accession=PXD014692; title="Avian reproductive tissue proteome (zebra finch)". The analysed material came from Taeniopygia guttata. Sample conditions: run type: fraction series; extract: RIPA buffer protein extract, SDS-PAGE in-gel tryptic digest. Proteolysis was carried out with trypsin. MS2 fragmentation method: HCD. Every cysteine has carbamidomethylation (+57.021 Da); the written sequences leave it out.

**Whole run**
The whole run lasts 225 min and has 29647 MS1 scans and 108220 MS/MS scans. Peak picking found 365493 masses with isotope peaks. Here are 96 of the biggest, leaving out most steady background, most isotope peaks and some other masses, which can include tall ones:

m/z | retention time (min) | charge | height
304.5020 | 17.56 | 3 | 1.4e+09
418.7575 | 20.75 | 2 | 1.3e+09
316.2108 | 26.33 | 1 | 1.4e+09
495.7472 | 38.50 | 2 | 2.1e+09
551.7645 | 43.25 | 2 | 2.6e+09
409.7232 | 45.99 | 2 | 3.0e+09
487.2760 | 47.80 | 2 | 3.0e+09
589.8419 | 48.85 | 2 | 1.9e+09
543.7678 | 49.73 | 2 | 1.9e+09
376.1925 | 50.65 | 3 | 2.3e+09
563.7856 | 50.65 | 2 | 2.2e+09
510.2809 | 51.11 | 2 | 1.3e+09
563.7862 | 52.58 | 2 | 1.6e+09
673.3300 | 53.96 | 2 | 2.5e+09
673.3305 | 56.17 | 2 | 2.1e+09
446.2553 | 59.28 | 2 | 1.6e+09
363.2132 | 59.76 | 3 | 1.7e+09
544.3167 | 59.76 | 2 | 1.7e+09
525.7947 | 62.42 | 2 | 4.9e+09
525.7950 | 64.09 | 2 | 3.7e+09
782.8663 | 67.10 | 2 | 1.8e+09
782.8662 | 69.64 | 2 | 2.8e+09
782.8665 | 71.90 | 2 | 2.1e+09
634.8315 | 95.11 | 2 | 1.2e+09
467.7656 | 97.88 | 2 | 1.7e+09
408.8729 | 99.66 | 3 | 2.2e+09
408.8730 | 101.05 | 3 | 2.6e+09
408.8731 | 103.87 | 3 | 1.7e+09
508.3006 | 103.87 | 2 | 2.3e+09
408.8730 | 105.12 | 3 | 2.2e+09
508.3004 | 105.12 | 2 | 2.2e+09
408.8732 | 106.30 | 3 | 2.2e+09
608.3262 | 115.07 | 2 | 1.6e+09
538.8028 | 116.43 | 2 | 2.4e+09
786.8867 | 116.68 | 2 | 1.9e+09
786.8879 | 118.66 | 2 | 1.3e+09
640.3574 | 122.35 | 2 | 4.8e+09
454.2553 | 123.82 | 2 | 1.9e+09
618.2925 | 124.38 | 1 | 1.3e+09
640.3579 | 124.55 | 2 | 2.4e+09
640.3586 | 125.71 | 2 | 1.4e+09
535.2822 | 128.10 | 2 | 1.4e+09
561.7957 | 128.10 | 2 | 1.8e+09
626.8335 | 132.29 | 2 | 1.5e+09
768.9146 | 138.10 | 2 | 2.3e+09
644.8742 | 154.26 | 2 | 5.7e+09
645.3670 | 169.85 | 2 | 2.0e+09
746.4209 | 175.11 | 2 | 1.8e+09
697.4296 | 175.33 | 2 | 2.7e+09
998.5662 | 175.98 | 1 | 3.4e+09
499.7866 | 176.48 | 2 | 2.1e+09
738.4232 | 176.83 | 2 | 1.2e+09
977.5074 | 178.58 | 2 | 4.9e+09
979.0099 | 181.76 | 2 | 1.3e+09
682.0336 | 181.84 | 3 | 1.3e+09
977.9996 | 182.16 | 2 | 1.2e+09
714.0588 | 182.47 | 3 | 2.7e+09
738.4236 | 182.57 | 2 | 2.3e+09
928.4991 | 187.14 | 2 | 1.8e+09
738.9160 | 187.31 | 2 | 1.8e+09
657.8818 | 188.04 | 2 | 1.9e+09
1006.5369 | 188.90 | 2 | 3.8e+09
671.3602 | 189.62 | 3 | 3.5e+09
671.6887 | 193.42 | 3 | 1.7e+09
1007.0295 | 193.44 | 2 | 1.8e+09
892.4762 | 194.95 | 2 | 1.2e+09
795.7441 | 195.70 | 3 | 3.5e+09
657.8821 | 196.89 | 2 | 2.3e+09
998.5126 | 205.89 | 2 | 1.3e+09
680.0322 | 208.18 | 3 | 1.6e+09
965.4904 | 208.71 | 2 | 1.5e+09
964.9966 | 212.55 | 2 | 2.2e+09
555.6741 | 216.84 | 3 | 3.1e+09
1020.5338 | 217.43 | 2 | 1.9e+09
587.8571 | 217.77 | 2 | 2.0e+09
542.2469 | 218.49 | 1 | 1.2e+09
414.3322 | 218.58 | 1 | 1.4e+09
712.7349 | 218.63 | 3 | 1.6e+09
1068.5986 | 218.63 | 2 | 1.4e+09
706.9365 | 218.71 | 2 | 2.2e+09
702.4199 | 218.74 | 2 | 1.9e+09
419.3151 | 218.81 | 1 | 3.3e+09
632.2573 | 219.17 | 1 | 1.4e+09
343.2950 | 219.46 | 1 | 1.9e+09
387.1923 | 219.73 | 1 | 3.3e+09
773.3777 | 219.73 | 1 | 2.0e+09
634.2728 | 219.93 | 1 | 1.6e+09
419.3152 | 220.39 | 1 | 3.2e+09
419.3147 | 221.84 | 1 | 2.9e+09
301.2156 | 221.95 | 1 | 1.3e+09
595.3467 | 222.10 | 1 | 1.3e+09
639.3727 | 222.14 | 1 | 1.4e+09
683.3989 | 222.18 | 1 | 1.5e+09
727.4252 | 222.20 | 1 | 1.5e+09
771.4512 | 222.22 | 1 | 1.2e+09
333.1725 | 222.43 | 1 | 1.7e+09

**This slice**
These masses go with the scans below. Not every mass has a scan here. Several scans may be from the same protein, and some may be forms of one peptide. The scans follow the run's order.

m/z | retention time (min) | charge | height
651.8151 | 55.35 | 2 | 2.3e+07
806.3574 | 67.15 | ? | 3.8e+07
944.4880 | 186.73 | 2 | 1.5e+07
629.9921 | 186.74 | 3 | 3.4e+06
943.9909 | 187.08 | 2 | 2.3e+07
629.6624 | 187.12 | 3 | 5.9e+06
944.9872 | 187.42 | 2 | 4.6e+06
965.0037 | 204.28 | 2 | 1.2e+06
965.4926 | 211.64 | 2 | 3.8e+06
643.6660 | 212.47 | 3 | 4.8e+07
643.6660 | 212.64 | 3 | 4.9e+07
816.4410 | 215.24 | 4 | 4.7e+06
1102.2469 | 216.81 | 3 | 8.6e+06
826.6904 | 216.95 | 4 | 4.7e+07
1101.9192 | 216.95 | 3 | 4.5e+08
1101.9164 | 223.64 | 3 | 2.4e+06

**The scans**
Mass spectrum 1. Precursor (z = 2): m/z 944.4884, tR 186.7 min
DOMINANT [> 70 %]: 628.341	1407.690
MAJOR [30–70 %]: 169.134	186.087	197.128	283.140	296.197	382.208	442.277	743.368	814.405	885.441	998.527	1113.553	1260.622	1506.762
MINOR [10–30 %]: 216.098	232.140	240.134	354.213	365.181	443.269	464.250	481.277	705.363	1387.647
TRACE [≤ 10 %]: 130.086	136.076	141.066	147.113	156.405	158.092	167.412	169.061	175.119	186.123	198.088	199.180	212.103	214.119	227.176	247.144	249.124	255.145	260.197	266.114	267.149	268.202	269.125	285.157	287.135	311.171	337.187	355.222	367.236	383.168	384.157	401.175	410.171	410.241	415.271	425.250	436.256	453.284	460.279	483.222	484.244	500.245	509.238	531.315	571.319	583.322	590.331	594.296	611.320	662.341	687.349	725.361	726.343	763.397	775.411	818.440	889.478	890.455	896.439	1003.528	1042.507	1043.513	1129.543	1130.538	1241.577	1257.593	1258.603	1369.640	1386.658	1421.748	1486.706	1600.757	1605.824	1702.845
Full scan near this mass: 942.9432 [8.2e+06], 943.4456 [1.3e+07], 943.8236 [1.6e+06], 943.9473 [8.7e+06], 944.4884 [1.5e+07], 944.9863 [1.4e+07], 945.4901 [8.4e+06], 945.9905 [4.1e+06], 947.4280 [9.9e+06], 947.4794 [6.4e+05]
Marked peaks: {"a2": 158.092, "b2-NH3": 169.061, "internal PV-CO": 169.134, "y1": 175.119, "b2": 186.087, "internal PV": 197.128, "internal NP": 212.103, "y2": 232.140, "internal VF": 247.144, "a3": 255.145, "b3-NH3": 266.114, "b3": 283.140, "internal PVV": 296.197, "internal NPV": 311.171, "a4": 354.213, "b4-NH3": 365.181, "b4": 382.208, "internal FFD": 410.171, "internal NPVV": 410.241, "y4-NH3": 425.250, "y4": 442.277, "a5": 453.284, "b5-NH3": 464.250, "b5": 481.277, "internal VFFD": 509.238, "y5": 571.319, "internal PVVFF": 590.331, "b6-NH3": 611.320, "b6": 628.341, "internal PVVFFD": 705.363, "y7-H2O": 725.361, "y7-NH3": 726.343, "y7": 743.368, "b7": 775.411, "y8": 814.405, "y9": 885.441, "y10": 998.527, "b9": 1003.528, "y11": 1113.553, "b12": 1260.622, "y13": 1407.690, "y14": 1506.762, "y15": 1605.824}
Plausible peptides:
  ANPVVFFDIAAN[Deamidated]GEPLGR (very strong)

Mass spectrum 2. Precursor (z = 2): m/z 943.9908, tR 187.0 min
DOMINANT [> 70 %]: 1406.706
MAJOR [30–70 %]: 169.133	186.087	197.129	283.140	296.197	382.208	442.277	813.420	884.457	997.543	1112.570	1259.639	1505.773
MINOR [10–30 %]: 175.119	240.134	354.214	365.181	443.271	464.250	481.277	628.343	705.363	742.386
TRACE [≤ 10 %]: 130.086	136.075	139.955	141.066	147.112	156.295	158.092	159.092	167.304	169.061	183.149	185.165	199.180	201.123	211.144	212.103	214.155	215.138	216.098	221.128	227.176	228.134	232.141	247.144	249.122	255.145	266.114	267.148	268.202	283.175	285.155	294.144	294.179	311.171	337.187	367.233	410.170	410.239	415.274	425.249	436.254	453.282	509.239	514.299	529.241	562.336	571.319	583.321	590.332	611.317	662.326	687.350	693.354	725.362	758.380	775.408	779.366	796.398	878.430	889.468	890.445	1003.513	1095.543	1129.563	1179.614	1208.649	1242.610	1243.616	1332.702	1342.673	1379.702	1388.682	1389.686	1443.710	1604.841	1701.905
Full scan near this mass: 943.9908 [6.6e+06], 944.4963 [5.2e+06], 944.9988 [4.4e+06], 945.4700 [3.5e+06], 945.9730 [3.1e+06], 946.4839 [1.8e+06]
Against scan 1, the neutral mass is about 1.00 Da lighter. Recurring here: that scan's b4, b5, b6, b7, y1, y2, y4 and y5. Shifted by that mass: that scan's b12 to 1259.639, y7 to 742.386, y8 to 813.420, y9 to 884.457, y10 to 997.543.
Marked peaks: {"a2": 158.092, "b2-NH3": 169.061, "internal PV-CO": 169.133, "y1": 175.119, "internal PL-CO": 183.149, "b2": 186.087, "internal PV": 197.129, "internal PL": 211.144, "internal NP": 212.103, "y2": 232.141, "internal VF": 247.144, "a3": 255.145, "b3-NH3": 266.114, "b3": 283.140, "internal PVV": 296.197, "internal NPV": 311.171, "a4": 354.214, "b4-NH3": 365.181, "b4": 382.208, "internal FFD": 410.170, "internal NPVV": 410.239, "y4-NH3": 425.249, "y4": 442.277, "a5": 453.282, "b5-NH3": 464.250, "b5": 481.277, "internal VFFD": 509.239, "y5": 571.319, "internal PVVFF": 590.332, "b6-NH3": 611.317, "b6": 628.343, "internal PVVFFD": 705.363, "y7-NH3": 725.362, "y7": 742.386, "b7-NH3": 758.380, "b7": 775.408, "y8-NH3": 796.398, "y8": 813.420, "y9": 884.457, "b8": 890.445, "y10": 997.543, "y11-NH3": 1095.543, "y11": 1112.570, "b12-NH3": 1242.610, "b12": 1259.639, "y13-NH3": 1389.686, "y13": 1406.706, "y14": 1505.773, "y15": 1604.841, "y16": 1701.905}
Plausible peptides:
  ANPVVFFDIAANGEPLGR (very strong)

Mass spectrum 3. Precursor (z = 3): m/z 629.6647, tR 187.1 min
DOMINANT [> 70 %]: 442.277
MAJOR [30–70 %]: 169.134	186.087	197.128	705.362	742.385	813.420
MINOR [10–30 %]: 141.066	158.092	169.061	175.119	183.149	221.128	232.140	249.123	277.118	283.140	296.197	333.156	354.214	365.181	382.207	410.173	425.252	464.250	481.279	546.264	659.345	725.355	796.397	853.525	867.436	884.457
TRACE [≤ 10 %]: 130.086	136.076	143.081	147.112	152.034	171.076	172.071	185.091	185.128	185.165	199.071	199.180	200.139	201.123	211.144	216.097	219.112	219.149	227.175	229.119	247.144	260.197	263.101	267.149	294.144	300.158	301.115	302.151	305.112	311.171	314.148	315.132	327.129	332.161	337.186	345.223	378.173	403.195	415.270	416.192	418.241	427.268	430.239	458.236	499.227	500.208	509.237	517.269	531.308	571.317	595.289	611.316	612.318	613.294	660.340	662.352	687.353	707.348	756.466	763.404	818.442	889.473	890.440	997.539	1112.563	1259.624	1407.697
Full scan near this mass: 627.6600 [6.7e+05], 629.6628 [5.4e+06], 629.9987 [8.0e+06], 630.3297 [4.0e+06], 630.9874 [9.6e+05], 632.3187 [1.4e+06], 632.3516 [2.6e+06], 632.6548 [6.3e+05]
The same neutral mass as scan 2, in a different charge state and at about the same time. The peaks in common include scan 2's y2, y4, y5, y7, y8, y9, y10 and y11.
Marked peaks: {"internal AA": 143.081, "a2": 158.092, "b2-NH3": 169.061, "internal PV-CO": 169.134, "internal NG": 172.071, "y1": 175.119, "internal PL-CO": 183.149, "internal IA": 185.128, "b2": 186.087, "internal PV": 197.128, "internal DI-CO": 201.123, "internal PL": 211.144, "internal VF-CO": 219.149, "internal DI": 229.119, "y2": 232.140, "internal VF": 247.144, "internal FD": 263.101, "b3": 283.140, "internal PVV": 296.197, "internal NGE": 301.115, "internal NPV": 311.171, "internal AANG": 314.148, "y3": 345.223, "a4": 354.214, "b4-NH3": 365.181, "b4": 382.207, "internal FFD": 410.173, "y4-NH3": 425.252, "y4": 442.277, "b5-NH3": 464.250, "b5": 481.279, "internal VFFD": 509.237, "y5": 571.317, "b6-NH3": 611.316, "internal PVVFFD": 705.362, "y7-NH3": 725.355, "y7": 742.385, "y8-NH3": 796.397, "y8": 813.420, "y9-NH3": 867.436, "y9": 884.457, "b8": 890.440, "y10": 997.539, "y11": 1112.563}
Plausible peptides:
  ANPVVFFDIAANGEPLGR (very strong)

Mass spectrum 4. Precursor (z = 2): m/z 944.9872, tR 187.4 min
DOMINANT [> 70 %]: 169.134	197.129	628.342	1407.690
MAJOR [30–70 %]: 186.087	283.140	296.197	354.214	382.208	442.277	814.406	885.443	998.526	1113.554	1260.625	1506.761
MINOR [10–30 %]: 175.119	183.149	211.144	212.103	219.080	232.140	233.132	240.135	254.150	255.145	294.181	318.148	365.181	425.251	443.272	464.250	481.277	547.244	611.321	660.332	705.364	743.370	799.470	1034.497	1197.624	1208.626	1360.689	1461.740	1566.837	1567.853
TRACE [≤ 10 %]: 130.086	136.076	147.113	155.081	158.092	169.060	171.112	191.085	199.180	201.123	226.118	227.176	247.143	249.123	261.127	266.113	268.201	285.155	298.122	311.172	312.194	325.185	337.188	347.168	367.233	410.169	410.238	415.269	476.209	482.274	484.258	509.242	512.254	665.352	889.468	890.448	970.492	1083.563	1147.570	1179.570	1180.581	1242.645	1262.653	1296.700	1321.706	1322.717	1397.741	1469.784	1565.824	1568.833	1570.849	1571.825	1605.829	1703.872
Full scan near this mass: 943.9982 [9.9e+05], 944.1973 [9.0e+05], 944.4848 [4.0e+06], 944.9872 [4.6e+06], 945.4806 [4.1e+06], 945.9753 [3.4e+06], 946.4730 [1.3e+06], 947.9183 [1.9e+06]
Marked peaks: {"a2": 158.092, "b2-NH3": 169.060, "internal PV-CO": 169.134, "internal LG": 171.112, "y1": 175.119, "internal PL-CO": 183.149, "b2": 186.087, "internal PV": 197.129, "internal PL": 211.144, "internal NP": 212.103, "y2": 232.140, "internal VF": 247.143, "a3": 255.145, "b3-NH3": 266.113, "b3": 283.140, "internal PVV": 296.197, "internal NPV": 311.172, "a4": 354.214, "b4-NH3": 365.181, "b4": 382.208, "internal FFD": 410.169, "internal NPVV": 410.238, "y4-NH3": 425.251, "y4": 442.277, "b5-NH3": 464.250, "b5": 481.277, "internal VFFD": 509.242, "b6-NH3": 611.321, "b6": 628.342, "internal PVVFFD": 705.364, "y7": 743.370, "y8": 814.406, "y9": 885.443, "b8": 890.448, "y10": 998.526, "y11": 1113.554, "b12": 1260.625, "y13": 1407.690, "y14": 1506.761, "y15": 1605.829}
Plausible peptides:
  ANPVVFFDIAAN[Deamidated]GEPLGR with an M+1 precursor (strong)

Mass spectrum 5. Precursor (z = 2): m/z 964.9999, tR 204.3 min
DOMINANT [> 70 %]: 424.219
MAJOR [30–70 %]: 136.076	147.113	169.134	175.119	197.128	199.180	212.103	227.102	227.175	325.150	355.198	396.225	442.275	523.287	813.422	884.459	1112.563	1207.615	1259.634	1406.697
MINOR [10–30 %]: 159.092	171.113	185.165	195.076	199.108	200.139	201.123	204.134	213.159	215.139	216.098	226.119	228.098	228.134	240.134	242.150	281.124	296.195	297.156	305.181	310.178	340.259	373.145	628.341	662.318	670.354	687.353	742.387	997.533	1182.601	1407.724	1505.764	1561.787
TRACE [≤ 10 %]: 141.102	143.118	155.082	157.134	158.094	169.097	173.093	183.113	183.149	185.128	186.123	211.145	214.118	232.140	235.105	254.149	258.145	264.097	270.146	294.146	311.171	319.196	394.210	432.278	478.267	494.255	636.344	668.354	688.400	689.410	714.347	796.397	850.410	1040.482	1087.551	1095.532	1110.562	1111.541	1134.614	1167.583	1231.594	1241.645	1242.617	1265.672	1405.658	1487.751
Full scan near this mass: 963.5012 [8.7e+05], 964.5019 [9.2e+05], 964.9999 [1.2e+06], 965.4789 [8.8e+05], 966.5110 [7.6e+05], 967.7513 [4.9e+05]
Against scan 3, this peptide measures about 42.01 Da heavier. Shared peaks include that scan's y1, y2, y4, y7, y8, y9, y10 and y11. Shifted by that mass: that scan's b2 to 228.098, b3 to 325.150, b4 to 424.219, b5 to 523.287.
Marked peaks: {"y1-NH3": 158.094, "y1": 175.119, "b2": 228.098, "y2": 232.140, "internal PVV": 296.195, "a3": 297.156, "internal NPV": 311.171, "b3": 325.150, "internal VFF": 394.210, "a4": 396.225, "b4": 424.219, "y4": 442.275, "b5": 523.287, "y6": 628.341, "b6": 670.354, "y7": 742.387, "y8-NH3": 796.397, "y8": 813.422, "y9": 884.459, "y10": 997.533, "y11-NH3": 1095.532, "y11": 1112.563, "y12-NH3": 1242.617, "y12": 1259.634, "y13": 1406.697, "y14-H2O": 1487.751, "y14": 1505.764}
Plausible peptides:
  [Acetyl]-ANPVVFFDIAANGEPLGR (very strong)

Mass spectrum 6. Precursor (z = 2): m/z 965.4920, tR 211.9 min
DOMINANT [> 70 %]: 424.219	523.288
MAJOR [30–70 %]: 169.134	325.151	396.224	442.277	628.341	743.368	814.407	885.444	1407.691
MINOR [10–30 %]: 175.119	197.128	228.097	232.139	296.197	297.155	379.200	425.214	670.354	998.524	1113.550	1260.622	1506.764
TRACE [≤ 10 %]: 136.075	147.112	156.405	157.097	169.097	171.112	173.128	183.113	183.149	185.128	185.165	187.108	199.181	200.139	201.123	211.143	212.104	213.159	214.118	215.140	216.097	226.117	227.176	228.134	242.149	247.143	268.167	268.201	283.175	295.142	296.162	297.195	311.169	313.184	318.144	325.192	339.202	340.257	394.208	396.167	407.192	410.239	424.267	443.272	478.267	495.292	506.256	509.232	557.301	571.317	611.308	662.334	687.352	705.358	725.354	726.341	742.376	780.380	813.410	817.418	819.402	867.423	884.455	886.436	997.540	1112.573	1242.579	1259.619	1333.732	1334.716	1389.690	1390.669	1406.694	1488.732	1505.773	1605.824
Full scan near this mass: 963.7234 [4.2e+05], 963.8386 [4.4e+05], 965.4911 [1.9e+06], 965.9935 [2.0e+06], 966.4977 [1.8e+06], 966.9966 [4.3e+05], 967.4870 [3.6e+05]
Against scan 3, this peptide measures about 43.00 Da heavier. Recurring here: scan 3's y2, y4, y5, y7, y8, y9, y10 and y11. Moved by the same mass: that scan's b4 to 425.214.
Marked peaks: {"y1": 175.119, "y2": 232.139, "y4-H2O": 424.267, "b4": 425.214, "y4": 442.277, "y5": 571.317, "y6-NH3": 611.308, "y6": 628.341, "y7-NH3": 725.354, "y7": 742.376, "y8": 813.410, "y9-NH3": 867.423, "y9": 884.455, "y10": 997.540, "y11": 1112.573, "y12": 1259.619, "y13-NH3": 1389.690, "y13": 1406.694, "b14": 1488.732, "y14": 1505.773}
Plausible peptides:
  [Carbamyl]-ANPVVFFDIAANGEPLGR (strong)

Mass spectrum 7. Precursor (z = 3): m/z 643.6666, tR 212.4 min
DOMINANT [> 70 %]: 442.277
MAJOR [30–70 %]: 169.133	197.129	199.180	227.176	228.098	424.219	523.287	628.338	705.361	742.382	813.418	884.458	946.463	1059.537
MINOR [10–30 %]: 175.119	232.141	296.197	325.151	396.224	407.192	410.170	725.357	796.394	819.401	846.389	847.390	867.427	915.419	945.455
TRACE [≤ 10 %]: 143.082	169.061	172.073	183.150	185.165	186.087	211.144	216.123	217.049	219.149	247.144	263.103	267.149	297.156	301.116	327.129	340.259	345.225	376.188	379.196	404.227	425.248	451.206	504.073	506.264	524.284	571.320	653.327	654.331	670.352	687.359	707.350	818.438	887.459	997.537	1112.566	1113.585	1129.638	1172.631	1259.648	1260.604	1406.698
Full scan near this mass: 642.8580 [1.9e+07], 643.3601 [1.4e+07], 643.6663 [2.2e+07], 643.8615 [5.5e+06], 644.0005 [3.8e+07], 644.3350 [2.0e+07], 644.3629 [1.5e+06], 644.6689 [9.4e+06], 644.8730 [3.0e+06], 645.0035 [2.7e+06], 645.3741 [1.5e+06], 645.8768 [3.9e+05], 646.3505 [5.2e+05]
The same neutral mass as scan 5, in a different charge state, but 8 min later. Recurring here: that scan's y6, y7, y8, y9, y10, y11, y12 and y13.
Marked peaks: {"internal AA": 143.082, "internal PV-CO": 169.133, "internal NG": 172.073, "y1": 175.119, "internal PL-CO": 183.150, "internal AN": 186.087, "internal PV": 197.129, "internal PL": 211.144, "internal VF-CO": 219.149, "b2": 228.098, "y2": 232.141, "internal VF": 247.144, "internal FD": 263.103, "internal PVV": 296.197, "a3": 297.156, "internal NGE": 301.116, "b3": 325.151, "y3": 345.225, "internal FDI": 376.188, "a4": 396.224, "b4-NH3": 407.192, "internal FFD": 410.170, "b4": 424.219, "y4-NH3": 425.248, "y4": 442.277, "b5-NH3": 506.264, "b5": 523.287, "y5": 571.320, "y6": 628.338, "b6-NH3": 653.327, "b6": 670.352, "internal PVVFFD": 705.361, "y7-NH3": 725.357, "y7": 742.382, "y8-NH3": 796.394, "y8": 813.418, "y9-NH3": 867.427, "y9": 884.458, "b8-NH3": 915.419, "y10": 997.537, "y11": 1112.566, "y12": 1259.648, "y13": 1406.698}
Plausible peptides:
  [Acetyl]-ANPVVFFDIAANGEPLGR (very strong)

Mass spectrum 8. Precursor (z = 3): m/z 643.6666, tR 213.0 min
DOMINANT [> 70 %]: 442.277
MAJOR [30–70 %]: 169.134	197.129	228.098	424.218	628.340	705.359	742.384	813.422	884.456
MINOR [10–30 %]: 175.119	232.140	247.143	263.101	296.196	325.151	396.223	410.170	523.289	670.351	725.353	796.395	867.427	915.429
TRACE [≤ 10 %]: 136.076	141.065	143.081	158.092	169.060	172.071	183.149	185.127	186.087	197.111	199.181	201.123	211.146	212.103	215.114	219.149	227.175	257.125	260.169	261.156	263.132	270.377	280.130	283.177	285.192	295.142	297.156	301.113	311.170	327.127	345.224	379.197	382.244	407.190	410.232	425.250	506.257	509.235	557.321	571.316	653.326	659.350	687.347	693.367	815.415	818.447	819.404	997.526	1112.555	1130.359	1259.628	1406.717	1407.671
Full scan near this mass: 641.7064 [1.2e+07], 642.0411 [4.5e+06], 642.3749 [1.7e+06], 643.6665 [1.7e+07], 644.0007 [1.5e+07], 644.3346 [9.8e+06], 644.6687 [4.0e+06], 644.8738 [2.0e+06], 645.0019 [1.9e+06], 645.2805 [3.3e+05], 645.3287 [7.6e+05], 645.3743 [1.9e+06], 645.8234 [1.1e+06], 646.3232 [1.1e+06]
Same precursor as scan 7. Shared peaks include that scan's y5, y6, y7, y8, y9, y11, y12 and y13.
Marked peaks: {"internal AA": 143.081, "y1-NH3": 158.092, "internal PV-CO": 169.134, "internal NG": 172.071, "y1": 175.119, "internal PL-CO": 183.149, "internal IA": 185.127, "internal AN": 186.087, "internal PV": 197.129, "internal PL": 211.146, "internal NP": 212.103, "y2-NH3": 215.114, "internal VF-CO": 219.149, "b2": 228.098, "y2": 232.140, "internal VF": 247.143, "internal AAN": 257.125, "internal FD": 263.101, "internal FF": 295.142, "internal PVV": 296.196, "a3": 297.156, "internal NGE": 301.113, "internal NPV": 311.170, "b3": 325.151, "y3": 345.224, "a4": 396.223, "b4-NH3": 407.190, "internal FFD": 410.170, "b4": 424.218, "y4-NH3": 425.250, "y4": 442.277, "b5-NH3": 506.257, "internal VFFD": 509.235, "b5": 523.289, "y5": 571.316, "y6": 628.340, "b6-NH3": 653.326, "b6": 670.351, "internal PVVFFD": 705.359, "y7-NH3": 725.353, "y7": 742.384, "y8-NH3": 796.395, "y8": 813.422, "y9-NH3": 867.427, "y9": 884.456, "b8-NH3": 915.429, "y11": 1112.555, "y12": 1259.628, "y13": 1406.717}
Plausible peptides:
  [Acetyl]-ANPVVFFDIAANGEPLGR (very strong)

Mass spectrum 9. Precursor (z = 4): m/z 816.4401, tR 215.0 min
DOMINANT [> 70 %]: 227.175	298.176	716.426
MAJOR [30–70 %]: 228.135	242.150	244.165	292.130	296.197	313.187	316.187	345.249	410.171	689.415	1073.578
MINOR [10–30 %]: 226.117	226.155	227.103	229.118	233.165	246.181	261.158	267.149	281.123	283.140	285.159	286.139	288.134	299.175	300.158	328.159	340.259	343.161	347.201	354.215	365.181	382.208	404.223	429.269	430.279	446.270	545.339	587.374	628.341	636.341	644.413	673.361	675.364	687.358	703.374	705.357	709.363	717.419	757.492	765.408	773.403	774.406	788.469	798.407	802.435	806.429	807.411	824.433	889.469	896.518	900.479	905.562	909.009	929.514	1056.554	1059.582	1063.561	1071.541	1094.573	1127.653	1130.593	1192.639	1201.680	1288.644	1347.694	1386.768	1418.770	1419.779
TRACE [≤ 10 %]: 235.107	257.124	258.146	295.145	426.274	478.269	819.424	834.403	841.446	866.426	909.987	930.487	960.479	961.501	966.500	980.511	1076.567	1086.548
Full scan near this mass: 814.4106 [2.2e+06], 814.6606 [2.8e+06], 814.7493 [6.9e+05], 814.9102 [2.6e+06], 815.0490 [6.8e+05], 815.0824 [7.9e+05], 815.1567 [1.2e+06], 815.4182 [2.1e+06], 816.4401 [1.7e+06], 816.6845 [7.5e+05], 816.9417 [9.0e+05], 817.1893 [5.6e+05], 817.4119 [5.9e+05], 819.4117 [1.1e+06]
Marked peaks: {"y2-H2O": 226.155, "y2": 244.165, "b3": 283.140, "a4": 354.215, "b4-NH3": 365.181, "b4": 382.208, "b6": 628.341, "y16 2+": 909.009, "b10-H2O": 1056.554, "y20 2+": 1094.573}
Plausible peptides:
  ANPVVFFDIAANGEPLGRVTFELFADKVPK with an M+1 precursor (weak)
  ANPVVFFDIAAN[Deamidated]GEPLGRVTFELFADKVPK (very weak)
  TTILYQFLMNEVVHTSPTIGSNVEEIVVK with an M+1 precursor (very weak)

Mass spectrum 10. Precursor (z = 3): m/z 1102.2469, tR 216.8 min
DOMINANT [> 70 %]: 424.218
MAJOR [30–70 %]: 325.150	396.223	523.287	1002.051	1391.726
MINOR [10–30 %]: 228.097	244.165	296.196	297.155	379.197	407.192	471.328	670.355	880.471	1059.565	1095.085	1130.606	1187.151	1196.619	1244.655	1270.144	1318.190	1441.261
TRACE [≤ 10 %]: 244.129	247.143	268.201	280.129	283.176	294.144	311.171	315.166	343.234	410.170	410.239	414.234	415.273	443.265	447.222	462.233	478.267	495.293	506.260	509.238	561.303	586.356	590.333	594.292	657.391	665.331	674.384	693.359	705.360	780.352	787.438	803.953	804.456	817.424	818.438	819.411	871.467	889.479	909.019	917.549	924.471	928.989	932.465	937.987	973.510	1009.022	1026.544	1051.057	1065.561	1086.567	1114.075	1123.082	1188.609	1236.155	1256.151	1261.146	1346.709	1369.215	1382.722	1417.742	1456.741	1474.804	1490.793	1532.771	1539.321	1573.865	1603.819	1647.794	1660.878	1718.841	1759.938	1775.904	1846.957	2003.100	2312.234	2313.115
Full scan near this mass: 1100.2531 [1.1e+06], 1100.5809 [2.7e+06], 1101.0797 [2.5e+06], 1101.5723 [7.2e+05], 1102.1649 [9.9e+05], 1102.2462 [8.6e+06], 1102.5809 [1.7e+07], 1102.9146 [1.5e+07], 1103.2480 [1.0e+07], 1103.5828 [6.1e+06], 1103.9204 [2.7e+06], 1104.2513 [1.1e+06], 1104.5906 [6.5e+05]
Marked peaks: nothing assigned
Plausible peptides: unidentified

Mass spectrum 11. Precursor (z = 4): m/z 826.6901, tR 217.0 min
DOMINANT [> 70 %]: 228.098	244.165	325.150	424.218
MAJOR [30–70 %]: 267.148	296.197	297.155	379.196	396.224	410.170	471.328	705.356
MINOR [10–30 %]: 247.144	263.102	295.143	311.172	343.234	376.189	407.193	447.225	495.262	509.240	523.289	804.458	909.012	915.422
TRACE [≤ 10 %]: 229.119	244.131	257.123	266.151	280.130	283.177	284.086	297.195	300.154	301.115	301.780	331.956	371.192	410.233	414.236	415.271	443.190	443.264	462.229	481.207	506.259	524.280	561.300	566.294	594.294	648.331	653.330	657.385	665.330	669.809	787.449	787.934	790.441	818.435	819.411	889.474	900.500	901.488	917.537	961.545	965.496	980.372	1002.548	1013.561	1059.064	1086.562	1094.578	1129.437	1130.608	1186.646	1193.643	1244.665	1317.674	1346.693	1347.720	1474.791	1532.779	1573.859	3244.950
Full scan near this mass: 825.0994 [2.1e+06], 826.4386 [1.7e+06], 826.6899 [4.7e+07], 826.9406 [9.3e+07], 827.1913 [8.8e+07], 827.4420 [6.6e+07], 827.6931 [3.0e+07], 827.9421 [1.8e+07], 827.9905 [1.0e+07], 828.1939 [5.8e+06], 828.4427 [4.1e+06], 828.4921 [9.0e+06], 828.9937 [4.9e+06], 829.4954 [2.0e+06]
Against scan 5, the neutral mass is about 1374.75 Da heavier. Recurring here: that scan's b2, b3, b4 and b5.
Marked peaks: {"b2": 228.098, "internal DI": 229.119, "y2": 244.165, "internal VF": 247.144, "internal AAN": 257.123, "internal FD": 263.102, "internal FF-CO": 267.148, "internal FF": 295.143, "internal PVV": 296.197, "a3": 297.155, "internal DIA": 300.154, "internal NGE": 301.115, "internal NPV": 311.172, "b3": 325.150, "y3": 343.234, "internal DIAA": 371.192, "a4": 396.224, "b4-NH3": 407.193, "internal FFD": 410.170, "internal ADKV": 414.236, "b4": 424.218, "internal PVVF": 443.264, "internal FDIA": 447.225, "internal FADK": 462.229, "y4": 471.328, "b5-NH3": 506.259, "internal VFFD": 509.240, "b5": 523.289, "b6-NH3": 653.330, "y6": 657.385, "internal PVVFFD": 705.356, "y7-NH3": 787.449, "y7": 804.458, "y16-NH3 2+": 900.500, "y16 2+": 909.012, "b8-NH3": 915.422, "y8": 917.537, "y19 2+": 1059.064, "y20 2+": 1094.578, "y22 2+": 1186.646, "y10": 1193.643, "y24 2+": 1317.674}
Plausible peptides:
  [Acetyl]-ANPVVFFDIAANGEPLGRVTFELFADKVPK (very strong)

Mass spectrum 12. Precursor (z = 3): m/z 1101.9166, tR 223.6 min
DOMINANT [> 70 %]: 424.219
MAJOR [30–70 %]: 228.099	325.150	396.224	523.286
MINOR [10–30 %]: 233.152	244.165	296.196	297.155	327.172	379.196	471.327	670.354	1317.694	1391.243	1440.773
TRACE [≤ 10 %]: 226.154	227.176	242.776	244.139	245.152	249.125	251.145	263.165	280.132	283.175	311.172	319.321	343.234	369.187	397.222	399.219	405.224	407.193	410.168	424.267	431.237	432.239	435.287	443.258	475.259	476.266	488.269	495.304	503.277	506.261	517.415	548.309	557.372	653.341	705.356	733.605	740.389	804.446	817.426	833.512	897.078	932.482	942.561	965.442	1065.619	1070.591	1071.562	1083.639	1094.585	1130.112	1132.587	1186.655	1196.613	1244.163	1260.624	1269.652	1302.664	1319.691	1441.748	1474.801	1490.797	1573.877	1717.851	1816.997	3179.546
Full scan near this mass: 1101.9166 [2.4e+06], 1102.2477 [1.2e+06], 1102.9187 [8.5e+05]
The same neutral mass as scan 11, in a different charge state, but 7 min later. Recurring here: scan 11's b5, y2, y3, y4, y7, y20 2+, y22 2+ and y24 2+.
Marked peaks: {"y2-H2O": 226.154, "b2": 228.099, "y2": 244.165, "internal TF": 249.125, "internal PVV": 296.196, "a3": 297.155, "internal NPV": 311.172, "b3": 325.150, "y3": 343.234, "a4": 396.224, "b4-NH3": 407.193, "internal FFD": 410.168, "b4": 424.219, "internal PLGR": 424.267, "y4": 471.327, "b5-NH3": 506.261, "b5": 523.286, "b6": 670.354, "internal PVVFFD": 705.356, "y7": 804.446, "b7": 817.426, "y20 2+": 1094.585, "y21 2+": 1130.112, "y22 2+": 1186.655, "y23 2+": 1244.163, "y24 2+": 1317.694, "y25 2+": 1391.243, "y26 2+": 1440.773}
Plausible peptides:
  [Acetyl]-ANPVVFFDIAANGEPLGRVTFELFADKVPK (strong)

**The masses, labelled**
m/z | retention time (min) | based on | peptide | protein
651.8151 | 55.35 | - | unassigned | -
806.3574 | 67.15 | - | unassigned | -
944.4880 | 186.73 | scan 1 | ANPVVFFDIAAN[Deamidated]GEPLGR | PPIA
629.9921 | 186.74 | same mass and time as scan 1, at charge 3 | ANPVVFFDIAAN[Deamidated]GEPLGR | PPIA
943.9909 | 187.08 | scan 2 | ANPVVFFDIAANGEPLGR | PPIA
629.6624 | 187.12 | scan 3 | ANPVVFFDIAANGEPLGR | PPIA
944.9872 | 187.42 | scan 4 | ANPVVFFDIAAN[Deamidated]GEPLGR with an M+1 precursor | PPIA
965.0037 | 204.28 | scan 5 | [Acetyl]-ANPVVFFDIAANGEPLGR | PPIA
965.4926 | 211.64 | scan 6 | [Carbamyl]-ANPVVFFDIAANGEPLGR | PPIA
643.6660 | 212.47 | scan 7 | [Acetyl]-ANPVVFFDIAANGEPLGR | PPIA
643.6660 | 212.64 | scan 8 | [Acetyl]-ANPVVFFDIAANGEPLGR | PPIA
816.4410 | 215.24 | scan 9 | ANPVVFFDIAANGEPLGRVTFELFADKVPK with an M+1 precursor (only a guess) | PPIA, if the peptide is right
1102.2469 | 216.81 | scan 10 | unassigned | -
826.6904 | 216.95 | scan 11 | [Acetyl]-ANPVVFFDIAANGEPLGRVTFELFADKVPK | PPIA
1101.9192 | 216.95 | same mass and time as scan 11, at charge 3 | [Acetyl]-ANPVVFFDIAANGEPLGRVTFELFADKVPK | PPIA
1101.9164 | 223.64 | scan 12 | [Acetyl]-ANPVVFFDIAANGEPLGRVTFELFADKVPK | PPIA

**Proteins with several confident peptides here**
- Scans 1, 2, 3, 4, 5, 6, 7, 8, 11 and 12: 2 peptides of Peptidyl-prolyl cis-trans isomerase (PPIA, B5G3G8). These scans cover residues 20-49 of its 183 residues. Scan 9 may belong here too.